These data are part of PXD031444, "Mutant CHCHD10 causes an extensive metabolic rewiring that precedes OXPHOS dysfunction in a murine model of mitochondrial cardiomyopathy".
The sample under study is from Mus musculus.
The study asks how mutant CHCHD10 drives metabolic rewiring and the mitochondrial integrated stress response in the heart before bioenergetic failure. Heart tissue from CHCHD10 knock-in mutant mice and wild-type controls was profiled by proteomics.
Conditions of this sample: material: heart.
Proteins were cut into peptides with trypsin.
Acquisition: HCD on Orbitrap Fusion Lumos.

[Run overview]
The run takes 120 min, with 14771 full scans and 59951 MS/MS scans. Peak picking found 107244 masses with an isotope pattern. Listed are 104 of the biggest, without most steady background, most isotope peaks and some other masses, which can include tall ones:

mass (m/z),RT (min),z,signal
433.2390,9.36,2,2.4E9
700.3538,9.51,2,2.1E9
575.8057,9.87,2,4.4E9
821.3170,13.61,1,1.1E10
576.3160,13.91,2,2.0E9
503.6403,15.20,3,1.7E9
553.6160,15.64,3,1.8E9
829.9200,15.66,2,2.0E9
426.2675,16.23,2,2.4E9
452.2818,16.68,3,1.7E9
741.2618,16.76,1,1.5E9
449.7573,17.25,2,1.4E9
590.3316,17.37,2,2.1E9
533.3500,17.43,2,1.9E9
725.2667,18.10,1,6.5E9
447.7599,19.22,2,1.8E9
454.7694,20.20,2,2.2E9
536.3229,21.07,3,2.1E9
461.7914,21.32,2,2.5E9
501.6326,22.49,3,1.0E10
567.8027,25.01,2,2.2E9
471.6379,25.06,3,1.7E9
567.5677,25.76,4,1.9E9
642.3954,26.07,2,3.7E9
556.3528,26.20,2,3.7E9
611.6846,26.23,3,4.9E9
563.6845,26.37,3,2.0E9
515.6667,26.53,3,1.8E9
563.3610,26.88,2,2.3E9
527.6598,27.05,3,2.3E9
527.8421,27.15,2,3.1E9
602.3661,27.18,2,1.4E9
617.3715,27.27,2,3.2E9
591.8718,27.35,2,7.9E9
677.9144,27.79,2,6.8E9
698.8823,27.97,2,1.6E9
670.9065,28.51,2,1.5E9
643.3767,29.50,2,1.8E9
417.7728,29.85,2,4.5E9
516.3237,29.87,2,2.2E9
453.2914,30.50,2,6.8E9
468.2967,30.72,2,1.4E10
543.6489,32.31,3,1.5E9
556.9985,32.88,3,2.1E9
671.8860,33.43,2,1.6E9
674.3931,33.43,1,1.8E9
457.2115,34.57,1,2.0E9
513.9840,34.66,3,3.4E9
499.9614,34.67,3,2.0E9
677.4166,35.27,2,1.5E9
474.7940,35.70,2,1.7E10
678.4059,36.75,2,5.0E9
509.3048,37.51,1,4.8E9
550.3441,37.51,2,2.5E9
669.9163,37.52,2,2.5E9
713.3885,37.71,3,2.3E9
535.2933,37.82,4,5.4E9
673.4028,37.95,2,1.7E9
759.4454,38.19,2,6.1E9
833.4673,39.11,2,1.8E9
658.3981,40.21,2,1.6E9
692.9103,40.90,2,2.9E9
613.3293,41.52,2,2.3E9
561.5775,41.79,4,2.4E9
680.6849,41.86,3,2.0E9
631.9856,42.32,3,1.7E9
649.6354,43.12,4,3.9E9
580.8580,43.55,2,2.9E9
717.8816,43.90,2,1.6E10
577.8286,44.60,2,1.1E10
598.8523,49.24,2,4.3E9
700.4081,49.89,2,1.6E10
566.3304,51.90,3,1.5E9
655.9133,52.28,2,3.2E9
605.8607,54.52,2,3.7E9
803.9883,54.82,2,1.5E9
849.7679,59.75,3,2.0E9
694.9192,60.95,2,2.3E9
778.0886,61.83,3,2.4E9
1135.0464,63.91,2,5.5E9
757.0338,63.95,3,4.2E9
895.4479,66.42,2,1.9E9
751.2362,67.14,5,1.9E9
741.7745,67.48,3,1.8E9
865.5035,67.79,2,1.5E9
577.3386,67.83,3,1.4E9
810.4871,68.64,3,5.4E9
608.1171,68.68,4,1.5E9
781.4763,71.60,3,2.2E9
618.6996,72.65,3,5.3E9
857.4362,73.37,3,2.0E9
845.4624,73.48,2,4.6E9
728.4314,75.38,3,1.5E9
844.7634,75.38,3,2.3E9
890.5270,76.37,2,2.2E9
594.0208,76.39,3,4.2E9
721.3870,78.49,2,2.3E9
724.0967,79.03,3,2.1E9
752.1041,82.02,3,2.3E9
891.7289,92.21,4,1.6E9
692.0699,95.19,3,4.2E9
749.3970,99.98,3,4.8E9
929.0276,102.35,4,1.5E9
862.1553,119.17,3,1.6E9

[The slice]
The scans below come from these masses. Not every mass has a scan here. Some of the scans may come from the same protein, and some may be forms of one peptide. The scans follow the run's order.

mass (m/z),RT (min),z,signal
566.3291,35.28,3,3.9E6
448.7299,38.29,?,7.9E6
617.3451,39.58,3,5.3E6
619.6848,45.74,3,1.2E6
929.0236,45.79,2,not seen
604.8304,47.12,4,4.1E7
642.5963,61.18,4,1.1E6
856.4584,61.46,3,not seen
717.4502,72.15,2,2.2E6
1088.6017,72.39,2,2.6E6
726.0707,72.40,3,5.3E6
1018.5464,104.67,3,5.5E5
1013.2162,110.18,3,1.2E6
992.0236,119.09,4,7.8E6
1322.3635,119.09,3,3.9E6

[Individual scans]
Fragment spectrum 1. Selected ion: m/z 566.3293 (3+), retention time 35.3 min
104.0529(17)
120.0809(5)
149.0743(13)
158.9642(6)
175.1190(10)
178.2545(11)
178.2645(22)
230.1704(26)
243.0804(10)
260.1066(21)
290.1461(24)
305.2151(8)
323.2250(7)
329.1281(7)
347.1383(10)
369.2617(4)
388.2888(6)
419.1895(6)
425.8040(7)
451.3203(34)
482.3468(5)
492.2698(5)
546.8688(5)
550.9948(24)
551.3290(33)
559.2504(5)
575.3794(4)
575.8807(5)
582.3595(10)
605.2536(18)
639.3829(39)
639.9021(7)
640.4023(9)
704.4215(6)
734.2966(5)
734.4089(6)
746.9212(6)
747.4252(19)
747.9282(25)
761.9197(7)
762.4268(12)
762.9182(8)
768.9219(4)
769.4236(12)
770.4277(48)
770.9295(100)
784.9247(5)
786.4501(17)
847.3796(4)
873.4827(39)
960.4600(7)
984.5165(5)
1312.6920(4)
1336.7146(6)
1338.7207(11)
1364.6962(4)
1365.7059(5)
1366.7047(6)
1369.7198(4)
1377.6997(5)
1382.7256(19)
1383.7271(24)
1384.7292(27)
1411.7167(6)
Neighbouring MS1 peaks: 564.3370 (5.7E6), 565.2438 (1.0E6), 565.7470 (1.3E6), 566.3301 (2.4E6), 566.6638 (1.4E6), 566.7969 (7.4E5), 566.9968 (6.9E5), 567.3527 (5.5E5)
Candidate peptides:
1. [TMTpro]-K[TMTpro]LLEGEEN[Deamidated]R [90%]
Matched peaks: 175.1190 [y1], 290.1461 [y2], 305.2151 [intact tag], 369.2617 [b1++], 419.1895 [y3], 425.8040 [b2++], 482.3468 [b3++], 546.8688 [b4++], 575.3794 [b5++], 575.8807 [b5++ 13C], 605.2536 [y5], 639.9021 [b6++], 640.4023 [b6++ 13C], 704.4215 [b7++], 734.2966 [y6], 847.3796 [y7], 960.4600 [y8]

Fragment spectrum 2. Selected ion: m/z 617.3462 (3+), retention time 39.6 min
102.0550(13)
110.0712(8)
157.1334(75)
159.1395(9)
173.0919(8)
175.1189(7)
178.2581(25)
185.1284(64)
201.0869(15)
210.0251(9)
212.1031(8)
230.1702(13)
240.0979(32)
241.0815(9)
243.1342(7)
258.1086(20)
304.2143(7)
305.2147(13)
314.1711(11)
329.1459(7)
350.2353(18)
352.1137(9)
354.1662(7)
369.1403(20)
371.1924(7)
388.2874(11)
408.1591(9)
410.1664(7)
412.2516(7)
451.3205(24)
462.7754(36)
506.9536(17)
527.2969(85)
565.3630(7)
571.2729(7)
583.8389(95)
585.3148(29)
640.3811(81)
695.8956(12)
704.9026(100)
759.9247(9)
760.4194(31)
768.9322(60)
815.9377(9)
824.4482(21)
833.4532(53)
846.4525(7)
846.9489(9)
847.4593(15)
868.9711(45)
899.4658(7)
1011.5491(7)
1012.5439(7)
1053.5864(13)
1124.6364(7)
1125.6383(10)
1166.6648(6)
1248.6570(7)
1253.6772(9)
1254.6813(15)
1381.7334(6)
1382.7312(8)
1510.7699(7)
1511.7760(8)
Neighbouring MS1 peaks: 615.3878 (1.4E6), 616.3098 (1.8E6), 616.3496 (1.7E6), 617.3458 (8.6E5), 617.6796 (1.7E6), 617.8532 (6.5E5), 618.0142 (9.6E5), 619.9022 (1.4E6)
Candidate peptides: unassigned

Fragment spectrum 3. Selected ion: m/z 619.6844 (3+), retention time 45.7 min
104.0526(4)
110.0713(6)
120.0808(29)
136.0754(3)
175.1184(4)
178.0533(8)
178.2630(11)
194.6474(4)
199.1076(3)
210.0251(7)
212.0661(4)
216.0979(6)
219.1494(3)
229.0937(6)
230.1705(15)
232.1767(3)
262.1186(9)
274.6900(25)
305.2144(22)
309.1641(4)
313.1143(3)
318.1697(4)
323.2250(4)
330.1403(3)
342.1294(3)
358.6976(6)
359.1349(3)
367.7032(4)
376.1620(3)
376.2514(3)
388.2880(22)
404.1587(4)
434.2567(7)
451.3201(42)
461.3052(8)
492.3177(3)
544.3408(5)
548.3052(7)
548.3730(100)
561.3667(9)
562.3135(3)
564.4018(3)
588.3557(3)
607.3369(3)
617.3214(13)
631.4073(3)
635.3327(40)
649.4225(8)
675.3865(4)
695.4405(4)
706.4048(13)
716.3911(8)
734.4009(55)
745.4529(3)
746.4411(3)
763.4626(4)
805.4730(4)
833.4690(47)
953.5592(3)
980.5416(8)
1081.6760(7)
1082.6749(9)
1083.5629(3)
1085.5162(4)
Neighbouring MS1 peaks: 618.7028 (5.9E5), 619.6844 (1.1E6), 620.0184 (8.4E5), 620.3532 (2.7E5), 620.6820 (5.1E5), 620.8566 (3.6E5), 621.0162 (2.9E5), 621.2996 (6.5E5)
Candidate peptides:
1. [TMTpro]-ENSVVFNNTPK[TMTpro] [99%]
Matched peaks: 120.0808 [immonium F], 199.1076 [internal-TP], 216.0979 [internal-NT], 229.0937 [internal-NN], 262.1186 [internal-FN], 274.6900 [y2++], 305.2144 [intact tag], 330.1403 [internal-NNT], 376.1620 [internal-FNN], 434.2567 [b1], 451.3201 [y1], 548.3052 [b2], 548.3730 [y2], 607.3369 [a3], 617.3214 [b3-H2O], 631.4073 [y3-H2O], 635.3327 [b3], 649.4225 [y3], 706.4048 [a4], 716.3911 [b4-H2O], 734.4009 [b4], 745.4529 [y4-H2O], 746.4411 [y4-NH3], 763.4626 [y4], 805.4730 [a5], 833.4690 [b5], 980.5416 [b6]

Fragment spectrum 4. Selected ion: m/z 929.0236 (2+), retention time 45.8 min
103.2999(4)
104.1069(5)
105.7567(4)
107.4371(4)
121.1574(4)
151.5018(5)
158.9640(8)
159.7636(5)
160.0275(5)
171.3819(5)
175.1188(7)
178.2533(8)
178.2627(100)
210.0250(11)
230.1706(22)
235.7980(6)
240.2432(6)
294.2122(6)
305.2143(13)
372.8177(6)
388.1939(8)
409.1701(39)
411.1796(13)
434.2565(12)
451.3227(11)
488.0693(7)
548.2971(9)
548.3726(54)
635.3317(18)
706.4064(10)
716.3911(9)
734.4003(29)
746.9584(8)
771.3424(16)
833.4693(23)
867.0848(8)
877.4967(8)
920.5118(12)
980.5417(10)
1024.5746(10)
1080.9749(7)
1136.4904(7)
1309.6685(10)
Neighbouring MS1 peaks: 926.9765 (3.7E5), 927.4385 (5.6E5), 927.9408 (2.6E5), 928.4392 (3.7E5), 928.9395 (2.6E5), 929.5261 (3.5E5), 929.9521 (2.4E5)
Same neutral mass as scan 3, in a different charge state and at about the same time. Recurring here: that scan's b1, b2, b3, b4, b5, b6, y1 and y2.
Candidate peptides:
1. [TMTpro]-ENSVVFNNTPK[TMTpro] [99%]
Matched peaks: 305.2143 [intact tag], 434.2565 [b1], 451.3227 [y1], 548.2971 [b2], 548.3726 [y2], 635.3317 [b3], 706.4064 [a4], 716.3911 [b4-H2O], 734.4003 [b4], 833.4693 [b5], 920.5118 [p-NH3++], 980.5417 [b6], 1024.5746 [y6], 1309.6685 [b9]

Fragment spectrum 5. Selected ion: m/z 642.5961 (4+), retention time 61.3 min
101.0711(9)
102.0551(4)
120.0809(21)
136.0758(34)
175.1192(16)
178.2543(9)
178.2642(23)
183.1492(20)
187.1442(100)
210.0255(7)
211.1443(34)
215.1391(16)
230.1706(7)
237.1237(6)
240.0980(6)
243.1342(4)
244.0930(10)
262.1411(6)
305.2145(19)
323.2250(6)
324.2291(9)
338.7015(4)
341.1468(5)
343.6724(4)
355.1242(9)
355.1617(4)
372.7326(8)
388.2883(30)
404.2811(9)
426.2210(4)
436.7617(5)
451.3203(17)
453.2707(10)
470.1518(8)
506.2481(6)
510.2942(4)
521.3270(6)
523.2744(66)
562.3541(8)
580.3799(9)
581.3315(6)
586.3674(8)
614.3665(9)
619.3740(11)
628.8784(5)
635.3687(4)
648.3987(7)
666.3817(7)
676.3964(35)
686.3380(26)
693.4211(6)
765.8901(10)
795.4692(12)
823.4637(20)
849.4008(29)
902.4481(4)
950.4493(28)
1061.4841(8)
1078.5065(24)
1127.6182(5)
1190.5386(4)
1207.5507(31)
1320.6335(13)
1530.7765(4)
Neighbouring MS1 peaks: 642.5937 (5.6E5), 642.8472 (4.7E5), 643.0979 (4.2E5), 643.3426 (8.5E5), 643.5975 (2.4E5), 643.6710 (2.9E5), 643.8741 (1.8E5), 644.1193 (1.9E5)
Candidate peptides:
1. TLGGEK[TMTpro]FPLIEQTYYPNHR [99%]
Matched peaks: 101.0711 [immonium Q], 102.0551 [immonium E], 120.0809 [immonium F], 136.0758 [immonium Y], 175.1192 [y1], 183.1492 [internal-PL-CO], 187.1442 [a2], 211.1443 [internal-PL], 215.1391 [b2], 243.1342 [internal-IE], 244.0930 [internal-GGE], 262.1411 [y4++], 305.2145 [intact tag], 324.2291 [internal-PLI], 343.6724 [y5++], 426.2210 [y3], 436.7617 [b6-H2O++], 453.2707 [internal-PLIE], 506.2481 [y4-NH3], 510.2942 [b7-H2O++], 523.2744 [y4], 562.3541 [internal-EK[TMTpro]], 580.3799 [internal-K[TMTpro]F], 581.3315 [internal-PLIEQ], 619.3740 [internal-GEK[TMTpro]], 676.3964 [internal-GGEK[TMTpro]], 686.3380 [y5], 765.8901 [y12++], 849.4008 [y6], 950.4493 [y7], 1061.4841 [y8-NH3], 1078.5065 [y8], 1207.5507 [y9], 1320.6335 [y10], 1530.7765 [y12]

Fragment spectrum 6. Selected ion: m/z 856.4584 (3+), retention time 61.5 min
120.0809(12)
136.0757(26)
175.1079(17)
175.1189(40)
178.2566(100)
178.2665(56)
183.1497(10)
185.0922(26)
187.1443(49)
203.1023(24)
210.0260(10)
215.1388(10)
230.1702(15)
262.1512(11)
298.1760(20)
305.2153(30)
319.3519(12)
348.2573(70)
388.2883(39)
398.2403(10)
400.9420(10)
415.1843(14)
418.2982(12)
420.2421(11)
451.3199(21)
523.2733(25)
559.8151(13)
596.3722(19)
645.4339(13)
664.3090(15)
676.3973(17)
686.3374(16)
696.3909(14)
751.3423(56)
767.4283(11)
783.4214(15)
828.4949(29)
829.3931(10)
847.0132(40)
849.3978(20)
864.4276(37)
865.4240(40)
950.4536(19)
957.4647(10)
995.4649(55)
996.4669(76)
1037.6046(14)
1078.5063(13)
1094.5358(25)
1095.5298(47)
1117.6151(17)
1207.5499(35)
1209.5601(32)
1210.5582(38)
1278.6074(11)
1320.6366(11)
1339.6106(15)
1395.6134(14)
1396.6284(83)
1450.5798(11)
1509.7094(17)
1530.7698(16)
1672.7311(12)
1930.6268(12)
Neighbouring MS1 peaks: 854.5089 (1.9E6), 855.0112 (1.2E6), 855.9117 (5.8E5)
The same neutral mass as scan 5, at another charge and at about the same time. Shared peaks include scan 5's y4, y5, y6, y7, y8, y9, y10 and y12.
Candidate peptides:
1. TLGGEK[TMTpro]FPLIEQTYYPNHR [99%]
Matched peaks: 120.0809 [immonium F], 136.0757 [immonium Y], 175.1189 [y1], 187.1443 [a2], 215.1388 [b2], 305.2153 [intact tag], 523.2733 [y4], 686.3374 [y5], 849.3978 [y6], 950.4536 [y7], 1037.6046 [b7], 1078.5063 [y8], 1117.6151 [b8-NH3], 1207.5499 [y9], 1320.6366 [y10], 1530.7698 [y12]

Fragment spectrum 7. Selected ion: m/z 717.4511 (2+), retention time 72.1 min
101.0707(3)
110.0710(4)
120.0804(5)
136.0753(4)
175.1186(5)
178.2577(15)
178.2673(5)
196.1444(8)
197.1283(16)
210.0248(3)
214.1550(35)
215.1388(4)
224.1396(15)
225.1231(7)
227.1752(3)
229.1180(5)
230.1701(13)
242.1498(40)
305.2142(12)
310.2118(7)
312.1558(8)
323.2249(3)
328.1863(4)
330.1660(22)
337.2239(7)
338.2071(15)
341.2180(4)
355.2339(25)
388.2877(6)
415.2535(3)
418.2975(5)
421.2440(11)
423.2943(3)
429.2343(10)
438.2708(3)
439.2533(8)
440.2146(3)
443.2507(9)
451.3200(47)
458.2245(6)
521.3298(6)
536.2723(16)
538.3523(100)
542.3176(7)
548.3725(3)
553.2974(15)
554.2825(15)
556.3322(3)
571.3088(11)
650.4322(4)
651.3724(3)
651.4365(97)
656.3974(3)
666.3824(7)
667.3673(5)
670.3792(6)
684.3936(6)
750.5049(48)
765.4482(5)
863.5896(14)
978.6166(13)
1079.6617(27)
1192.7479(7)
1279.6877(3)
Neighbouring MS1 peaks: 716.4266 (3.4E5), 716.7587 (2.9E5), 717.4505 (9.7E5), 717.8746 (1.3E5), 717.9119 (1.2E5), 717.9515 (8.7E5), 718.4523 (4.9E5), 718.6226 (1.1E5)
Candidate peptides:
1. QLITDLVISK[TMTpro] [99%]
Matched peaks: 101.0707 [a1], 197.1283 [internal-IT-H2O], 214.1550 [a2], 215.1388 [internal-IT], 224.1396 [b2-H2O], 225.1231 [b2-NH3], 227.1752 [internal-LI], 229.1180 [internal-DL], 242.1498 [b2], 305.2142 [intact tag], 312.1558 [internal-ITD-H2O], 328.1863 [internal-DLV], 330.1660 [internal-ITD], 337.2239 [b3-H2O], 338.2071 [b3-NH3], 355.2339 [b3], 423.2943 [y5-H2O++], 429.2343 [internal-TDLV], 438.2708 [b4-H2O], 439.2533 [b4-NH3], 443.2507 [internal-LITD], 451.3200 [y1], 521.3298 [y2-NH3], 538.3523 [y2], 553.2974 [b5-H2O], 554.2825 [b5-NH3], 571.3088 [b5], 651.4365 [y3], 656.3974 [a6], 666.3824 [b6-H2O], 667.3673 [b6-NH3], 684.3936 [b6], 750.5049 [y4], 765.4482 [b7-H2O], 863.5896 [y5], 978.6166 [y6], 1079.6617 [y7], 1192.7479 [y8]

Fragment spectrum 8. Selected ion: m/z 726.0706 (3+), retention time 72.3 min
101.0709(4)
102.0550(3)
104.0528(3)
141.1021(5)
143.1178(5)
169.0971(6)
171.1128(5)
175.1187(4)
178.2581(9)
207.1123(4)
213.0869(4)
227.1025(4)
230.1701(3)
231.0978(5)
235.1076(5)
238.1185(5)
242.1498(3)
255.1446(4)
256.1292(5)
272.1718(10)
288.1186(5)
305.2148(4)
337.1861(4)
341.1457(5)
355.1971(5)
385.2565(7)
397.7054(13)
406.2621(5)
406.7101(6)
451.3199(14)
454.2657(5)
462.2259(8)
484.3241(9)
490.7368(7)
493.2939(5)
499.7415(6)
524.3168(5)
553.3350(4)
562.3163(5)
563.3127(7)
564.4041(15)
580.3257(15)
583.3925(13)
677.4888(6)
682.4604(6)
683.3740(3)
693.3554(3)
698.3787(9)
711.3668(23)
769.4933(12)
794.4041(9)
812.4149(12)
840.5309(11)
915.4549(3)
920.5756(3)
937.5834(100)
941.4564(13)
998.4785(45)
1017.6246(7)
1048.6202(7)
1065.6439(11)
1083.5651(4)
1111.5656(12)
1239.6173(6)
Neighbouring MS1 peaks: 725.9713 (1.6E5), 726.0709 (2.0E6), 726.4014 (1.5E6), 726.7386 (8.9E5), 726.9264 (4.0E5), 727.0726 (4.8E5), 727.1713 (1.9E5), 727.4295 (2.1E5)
Candidate peptides:
1. [TMTpro]-TSSMTEGLQPASVVVLPR [99%]
Matched peaks: 101.0709 [immonium Q], 102.0550 [immonium E], 104.0528 [immonium M], 141.1021 [internal-PA-CO], 143.1178 [internal-GL-CO], 169.0971 [internal-PA], 171.1128 [internal-GL], 175.1187 [y1], 213.0869 [internal-TE-H2O], 231.0978 [internal-TE], 238.1185 [internal-PAS-H2O], 242.1498 [internal-LQ], 255.1446 [y2-NH3], 256.1292 [internal-PAS], 272.1718 [y2], 288.1186 [internal-TEG], 305.2148 [intact tag], 355.1971 [internal-PASV], 385.2565 [y3], 406.2621 [b1], 454.2657 [internal-PASVV], 484.3241 [y4], 493.2939 [b2], 524.3168 [y10-H2O++], 553.3350 [internal-PASVVV], 562.3163 [b3-H2O], 580.3257 [b3], 583.3925 [y5], 682.4604 [y6], 683.3740 [a4], 693.3554 [b4-H2O], 711.3668 [b4], 769.4933 [y7], 794.4041 [b5-H2O], 812.4149 [b5], 840.5309 [y8], 937.5834 [y9], 941.4564 [b6], 998.4785 [b7], 1048.6202 [y10-NH3], 1065.6439 [y10], 1083.5651 [a8], 1111.5656 [b8], 1239.6173 [b9]

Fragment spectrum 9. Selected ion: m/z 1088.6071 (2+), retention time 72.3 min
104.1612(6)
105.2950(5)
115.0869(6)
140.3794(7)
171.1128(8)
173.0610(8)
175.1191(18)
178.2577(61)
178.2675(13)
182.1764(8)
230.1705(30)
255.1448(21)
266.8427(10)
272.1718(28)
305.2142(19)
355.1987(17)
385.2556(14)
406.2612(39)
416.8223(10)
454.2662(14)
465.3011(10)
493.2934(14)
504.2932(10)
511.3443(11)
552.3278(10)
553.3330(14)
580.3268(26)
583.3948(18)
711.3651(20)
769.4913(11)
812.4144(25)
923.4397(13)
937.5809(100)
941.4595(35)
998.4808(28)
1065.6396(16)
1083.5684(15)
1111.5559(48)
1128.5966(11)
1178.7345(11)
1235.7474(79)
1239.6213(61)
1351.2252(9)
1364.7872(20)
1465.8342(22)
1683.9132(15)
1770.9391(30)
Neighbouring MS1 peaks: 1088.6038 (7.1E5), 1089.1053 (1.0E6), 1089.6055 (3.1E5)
The same neutral mass as scan 8, in a different charge state and at about the same time. Shared peaks include that scan's b9, y1, y2, y3, y5, y7, y9 and y10.
Candidate peptides:
1. [TMTpro]-TSSMTEGLQPASVVVLPR [99%]
Matched peaks: 171.1128 [internal-GL], 175.1191 [y1], 255.1448 [y2-NH3], 272.1718 [y2], 305.2142 [intact tag], 355.1987 [internal-PASV], 385.2556 [y3], 406.2612 [b1], 454.2662 [internal-PASVV], 465.3011 [a2], 493.2934 [b2], 552.3278 [a3], 553.3330 [internal-PASVVV], 580.3268 [b3], 583.3948 [y5], 711.3651 [b4], 769.4913 [y7], 812.4144 [b5], 923.4397 [b6-H2O], 937.5809 [y9], 941.4595 [b6], 998.4808 [b7], 1065.6396 [y10], 1083.5684 [a8], 1111.5559 [b8], 1178.7345 [y11], 1235.7474 [y12], 1239.6213 [b9], 1364.7872 [y13], 1465.8342 [y14], 1683.9132 [y16], 1770.9391 [y17]

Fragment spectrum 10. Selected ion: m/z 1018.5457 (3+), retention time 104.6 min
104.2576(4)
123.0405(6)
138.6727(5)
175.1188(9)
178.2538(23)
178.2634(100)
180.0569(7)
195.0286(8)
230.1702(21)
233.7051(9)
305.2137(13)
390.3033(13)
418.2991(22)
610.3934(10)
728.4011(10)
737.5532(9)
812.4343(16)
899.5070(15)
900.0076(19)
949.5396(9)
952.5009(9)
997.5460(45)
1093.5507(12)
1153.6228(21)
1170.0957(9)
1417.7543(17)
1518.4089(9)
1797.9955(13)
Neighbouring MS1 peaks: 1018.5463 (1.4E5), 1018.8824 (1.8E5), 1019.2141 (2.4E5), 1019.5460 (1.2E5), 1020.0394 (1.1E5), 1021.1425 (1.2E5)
Candidate peptides:
1. [TMTpro]-LM[Oxidation]YGQEDVPK[TMTpro]DVLEYVVFER [90%]
Matched peaks: 175.1188 [y1], 305.2137 [intact tag], 390.3033 [a1], 418.2991 [b1], 728.4011 [b3], 812.4343 [y6], 899.5070 [y12++], 900.0076 [y12++ 13C], 997.5460 [y14-H2O++], 1093.5507 [b7-CH4SO], 1153.6228 [y9], 1797.9955 [y12]

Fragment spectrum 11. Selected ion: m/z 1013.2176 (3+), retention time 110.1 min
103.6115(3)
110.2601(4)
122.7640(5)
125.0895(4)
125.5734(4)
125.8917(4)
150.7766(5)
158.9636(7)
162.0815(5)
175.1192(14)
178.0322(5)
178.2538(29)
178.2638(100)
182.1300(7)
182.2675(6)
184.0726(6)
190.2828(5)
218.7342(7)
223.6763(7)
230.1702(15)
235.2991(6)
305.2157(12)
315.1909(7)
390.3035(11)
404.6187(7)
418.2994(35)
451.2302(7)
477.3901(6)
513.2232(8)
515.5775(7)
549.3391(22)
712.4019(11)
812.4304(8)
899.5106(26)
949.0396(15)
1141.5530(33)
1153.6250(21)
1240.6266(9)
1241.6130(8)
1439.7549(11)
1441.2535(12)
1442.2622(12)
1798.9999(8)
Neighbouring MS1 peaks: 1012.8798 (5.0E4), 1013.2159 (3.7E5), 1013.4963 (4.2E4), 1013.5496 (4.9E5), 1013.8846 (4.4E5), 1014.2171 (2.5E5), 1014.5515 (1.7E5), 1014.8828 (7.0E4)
Against scan 10, the neutral mass is about 15.98 Da lighter. The peaks in common include that scan's b1, y1, y6, y9 and y12++. Shifted by that mass: scan 10's b3 to 712.4019.
Candidate peptides:
1. [TMTpro]-LMYGQEDVPK[TMTpro]DVLEYVVFER [90%]
Matched peaks: 175.1192 [y1], 305.2157 [intact tag], 390.3035 [a1], 418.2994 [b1], 451.2302 [y3], 549.3391 [b2], 712.4019 [b3], 812.4304 [y6], 899.5106 [y12++], 949.0396 [y13++], 1141.5530 [b7], 1153.6250 [y9], 1240.6266 [b8]

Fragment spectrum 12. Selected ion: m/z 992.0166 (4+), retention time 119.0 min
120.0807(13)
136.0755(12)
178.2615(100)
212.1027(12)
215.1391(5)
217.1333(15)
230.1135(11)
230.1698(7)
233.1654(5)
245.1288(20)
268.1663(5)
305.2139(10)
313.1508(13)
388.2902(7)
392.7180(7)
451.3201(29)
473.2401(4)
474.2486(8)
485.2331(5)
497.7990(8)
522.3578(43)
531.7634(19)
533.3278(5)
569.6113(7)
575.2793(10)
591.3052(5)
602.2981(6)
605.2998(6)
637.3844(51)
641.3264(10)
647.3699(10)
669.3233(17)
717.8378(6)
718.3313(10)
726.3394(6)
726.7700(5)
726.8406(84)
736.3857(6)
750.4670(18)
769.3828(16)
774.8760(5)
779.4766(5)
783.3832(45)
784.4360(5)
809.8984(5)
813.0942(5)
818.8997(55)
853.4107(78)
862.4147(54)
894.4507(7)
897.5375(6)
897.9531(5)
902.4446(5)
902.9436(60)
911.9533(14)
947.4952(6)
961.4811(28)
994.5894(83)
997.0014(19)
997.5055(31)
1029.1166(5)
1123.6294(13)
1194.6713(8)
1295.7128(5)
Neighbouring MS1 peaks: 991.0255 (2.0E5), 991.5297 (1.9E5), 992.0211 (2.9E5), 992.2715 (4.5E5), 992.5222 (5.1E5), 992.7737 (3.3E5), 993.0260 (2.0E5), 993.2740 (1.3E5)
Candidate peptides:
1. [TMTpro]-VENHYDFQDIASVVALTQTYATAEPFIDAK[TMTpro] [99%]
Matched peaks: 120.0807 [immonium F], 136.0755 [immonium Y], 212.1027 [internal-TQ-H2O], 215.1391 [internal-LT], 217.1333 [internal-PF-CO], 230.1135 [internal-TQ], 245.1288 [internal-PF], 305.2139 [intact tag], 392.7180 [b4++], 451.3201 [y1], 473.2401 [internal-PFID], 474.2486 [b5++], 497.7990 [y6++], 522.3578 [y2], 531.7634 [b6++], 533.3278 [b2], 605.2998 [b7++], 637.3844 [y3], 647.3699 [b3], 669.3233 [b8++], 717.8378 [b9-H2O++], 718.3313 [b9-NH3++], 726.8406 [b9++], 750.4670 [y4], 774.8760 [b10-NH3++], 783.3832 [b10++], 784.4360 [b4], 809.8984 [b11-H2O++], 818.8997 [b11++], 853.4107 [b12-H2O++], 862.4147 [b12++], 897.5375 [y5], 902.9436 [b13-H2O++], 911.9533 [b13++], 947.4952 [b5], 961.4811 [b14++], 994.5894 [y6], 997.0014 [b15++], 997.5055 [b15++ 13C], 1123.6294 [y7], 1194.6713 [y8], 1295.7128 [y9]

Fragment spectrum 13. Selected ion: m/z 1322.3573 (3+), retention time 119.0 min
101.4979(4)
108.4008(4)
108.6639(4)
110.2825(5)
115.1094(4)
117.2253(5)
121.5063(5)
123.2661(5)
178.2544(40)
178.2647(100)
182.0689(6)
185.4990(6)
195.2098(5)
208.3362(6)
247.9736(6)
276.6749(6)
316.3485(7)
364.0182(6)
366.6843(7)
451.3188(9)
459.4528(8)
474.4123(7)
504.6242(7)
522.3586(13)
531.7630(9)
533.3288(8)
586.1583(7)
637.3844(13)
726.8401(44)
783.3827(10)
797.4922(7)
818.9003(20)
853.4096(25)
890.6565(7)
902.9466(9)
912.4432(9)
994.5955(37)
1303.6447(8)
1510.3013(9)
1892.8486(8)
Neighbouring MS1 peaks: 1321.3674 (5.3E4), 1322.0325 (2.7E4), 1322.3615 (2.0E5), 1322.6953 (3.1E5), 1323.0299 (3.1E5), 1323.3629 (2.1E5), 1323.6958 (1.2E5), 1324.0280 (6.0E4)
Same neutral mass as scan 12, at another charge and at about the same time. Shared peaks include scan 12's b6++, b9++, b10++, b11++, y1, y2, y3 and y6.
Candidate peptides:
1. [TMTpro]-VENHYDFQDIASVVALTQTYATAEPFIDAK[TMTpro] [90%]
Matched peaks: 451.3188 [y1], 522.3586 [y2], 531.7630 [b6++], 533.3288 [b2], 637.3844 [y3], 726.8401 [b9++], 783.3827 [b10++], 818.9003 [b11++], 853.4096 [b12-H2O++], 902.9466 [b13-H2O++], 994.5955 [y6]

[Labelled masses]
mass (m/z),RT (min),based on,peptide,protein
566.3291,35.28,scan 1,[TMTpro]-K[TMTpro]LLEGEEN[Deamidated]R,Gfap (or a close relative)
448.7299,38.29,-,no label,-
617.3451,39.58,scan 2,no label,-
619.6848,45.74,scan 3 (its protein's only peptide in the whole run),[TMTpro]-ENSVVFNNTPK[TMTpro],Fmo1 (rests on one peptide)
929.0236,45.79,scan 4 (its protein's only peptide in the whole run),[TMTpro]-ENSVVFNNTPK[TMTpro],Fmo1 (rests on one peptide)
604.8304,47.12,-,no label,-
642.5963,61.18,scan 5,TLGGEK[TMTpro]FPLIEQTYYPNHR,Syn2
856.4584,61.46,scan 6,TLGGEK[TMTpro]FPLIEQTYYPNHR,Syn2
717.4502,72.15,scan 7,QLITDLVISK[TMTpro],Syn2
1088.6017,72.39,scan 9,[TMTpro]-TSSMTEGLQPASVVVLPR,Dglucy
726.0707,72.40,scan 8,[TMTpro]-TSSMTEGLQPASVVVLPR,Dglucy
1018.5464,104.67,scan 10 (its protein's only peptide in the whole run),[TMTpro]-LM[Oxidation]YGQEDVPK[TMTpro]DVLEYVVFER,Mrpl45 (rests on one peptide)
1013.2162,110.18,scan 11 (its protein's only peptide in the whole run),[TMTpro]-LMYGQEDVPK[TMTpro]DVLEYVVFER,Mrpl45 (rests on one peptide)
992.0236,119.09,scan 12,[TMTpro]-VENHYDFQDIASVVALTQTYATAEPFIDAK[TMTpro],Syn2
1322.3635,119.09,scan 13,[TMTpro]-VENHYDFQDIASVVALTQTYATAEPFIDAK[TMTpro],Syn2

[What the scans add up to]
- Scans 5, 6, 7, 12 and 13: 3 peptides of Synapsin-2 (Syn2, Q64332). These scans cover residues 239-257, 283-312 and 405-414 of its 586 residues.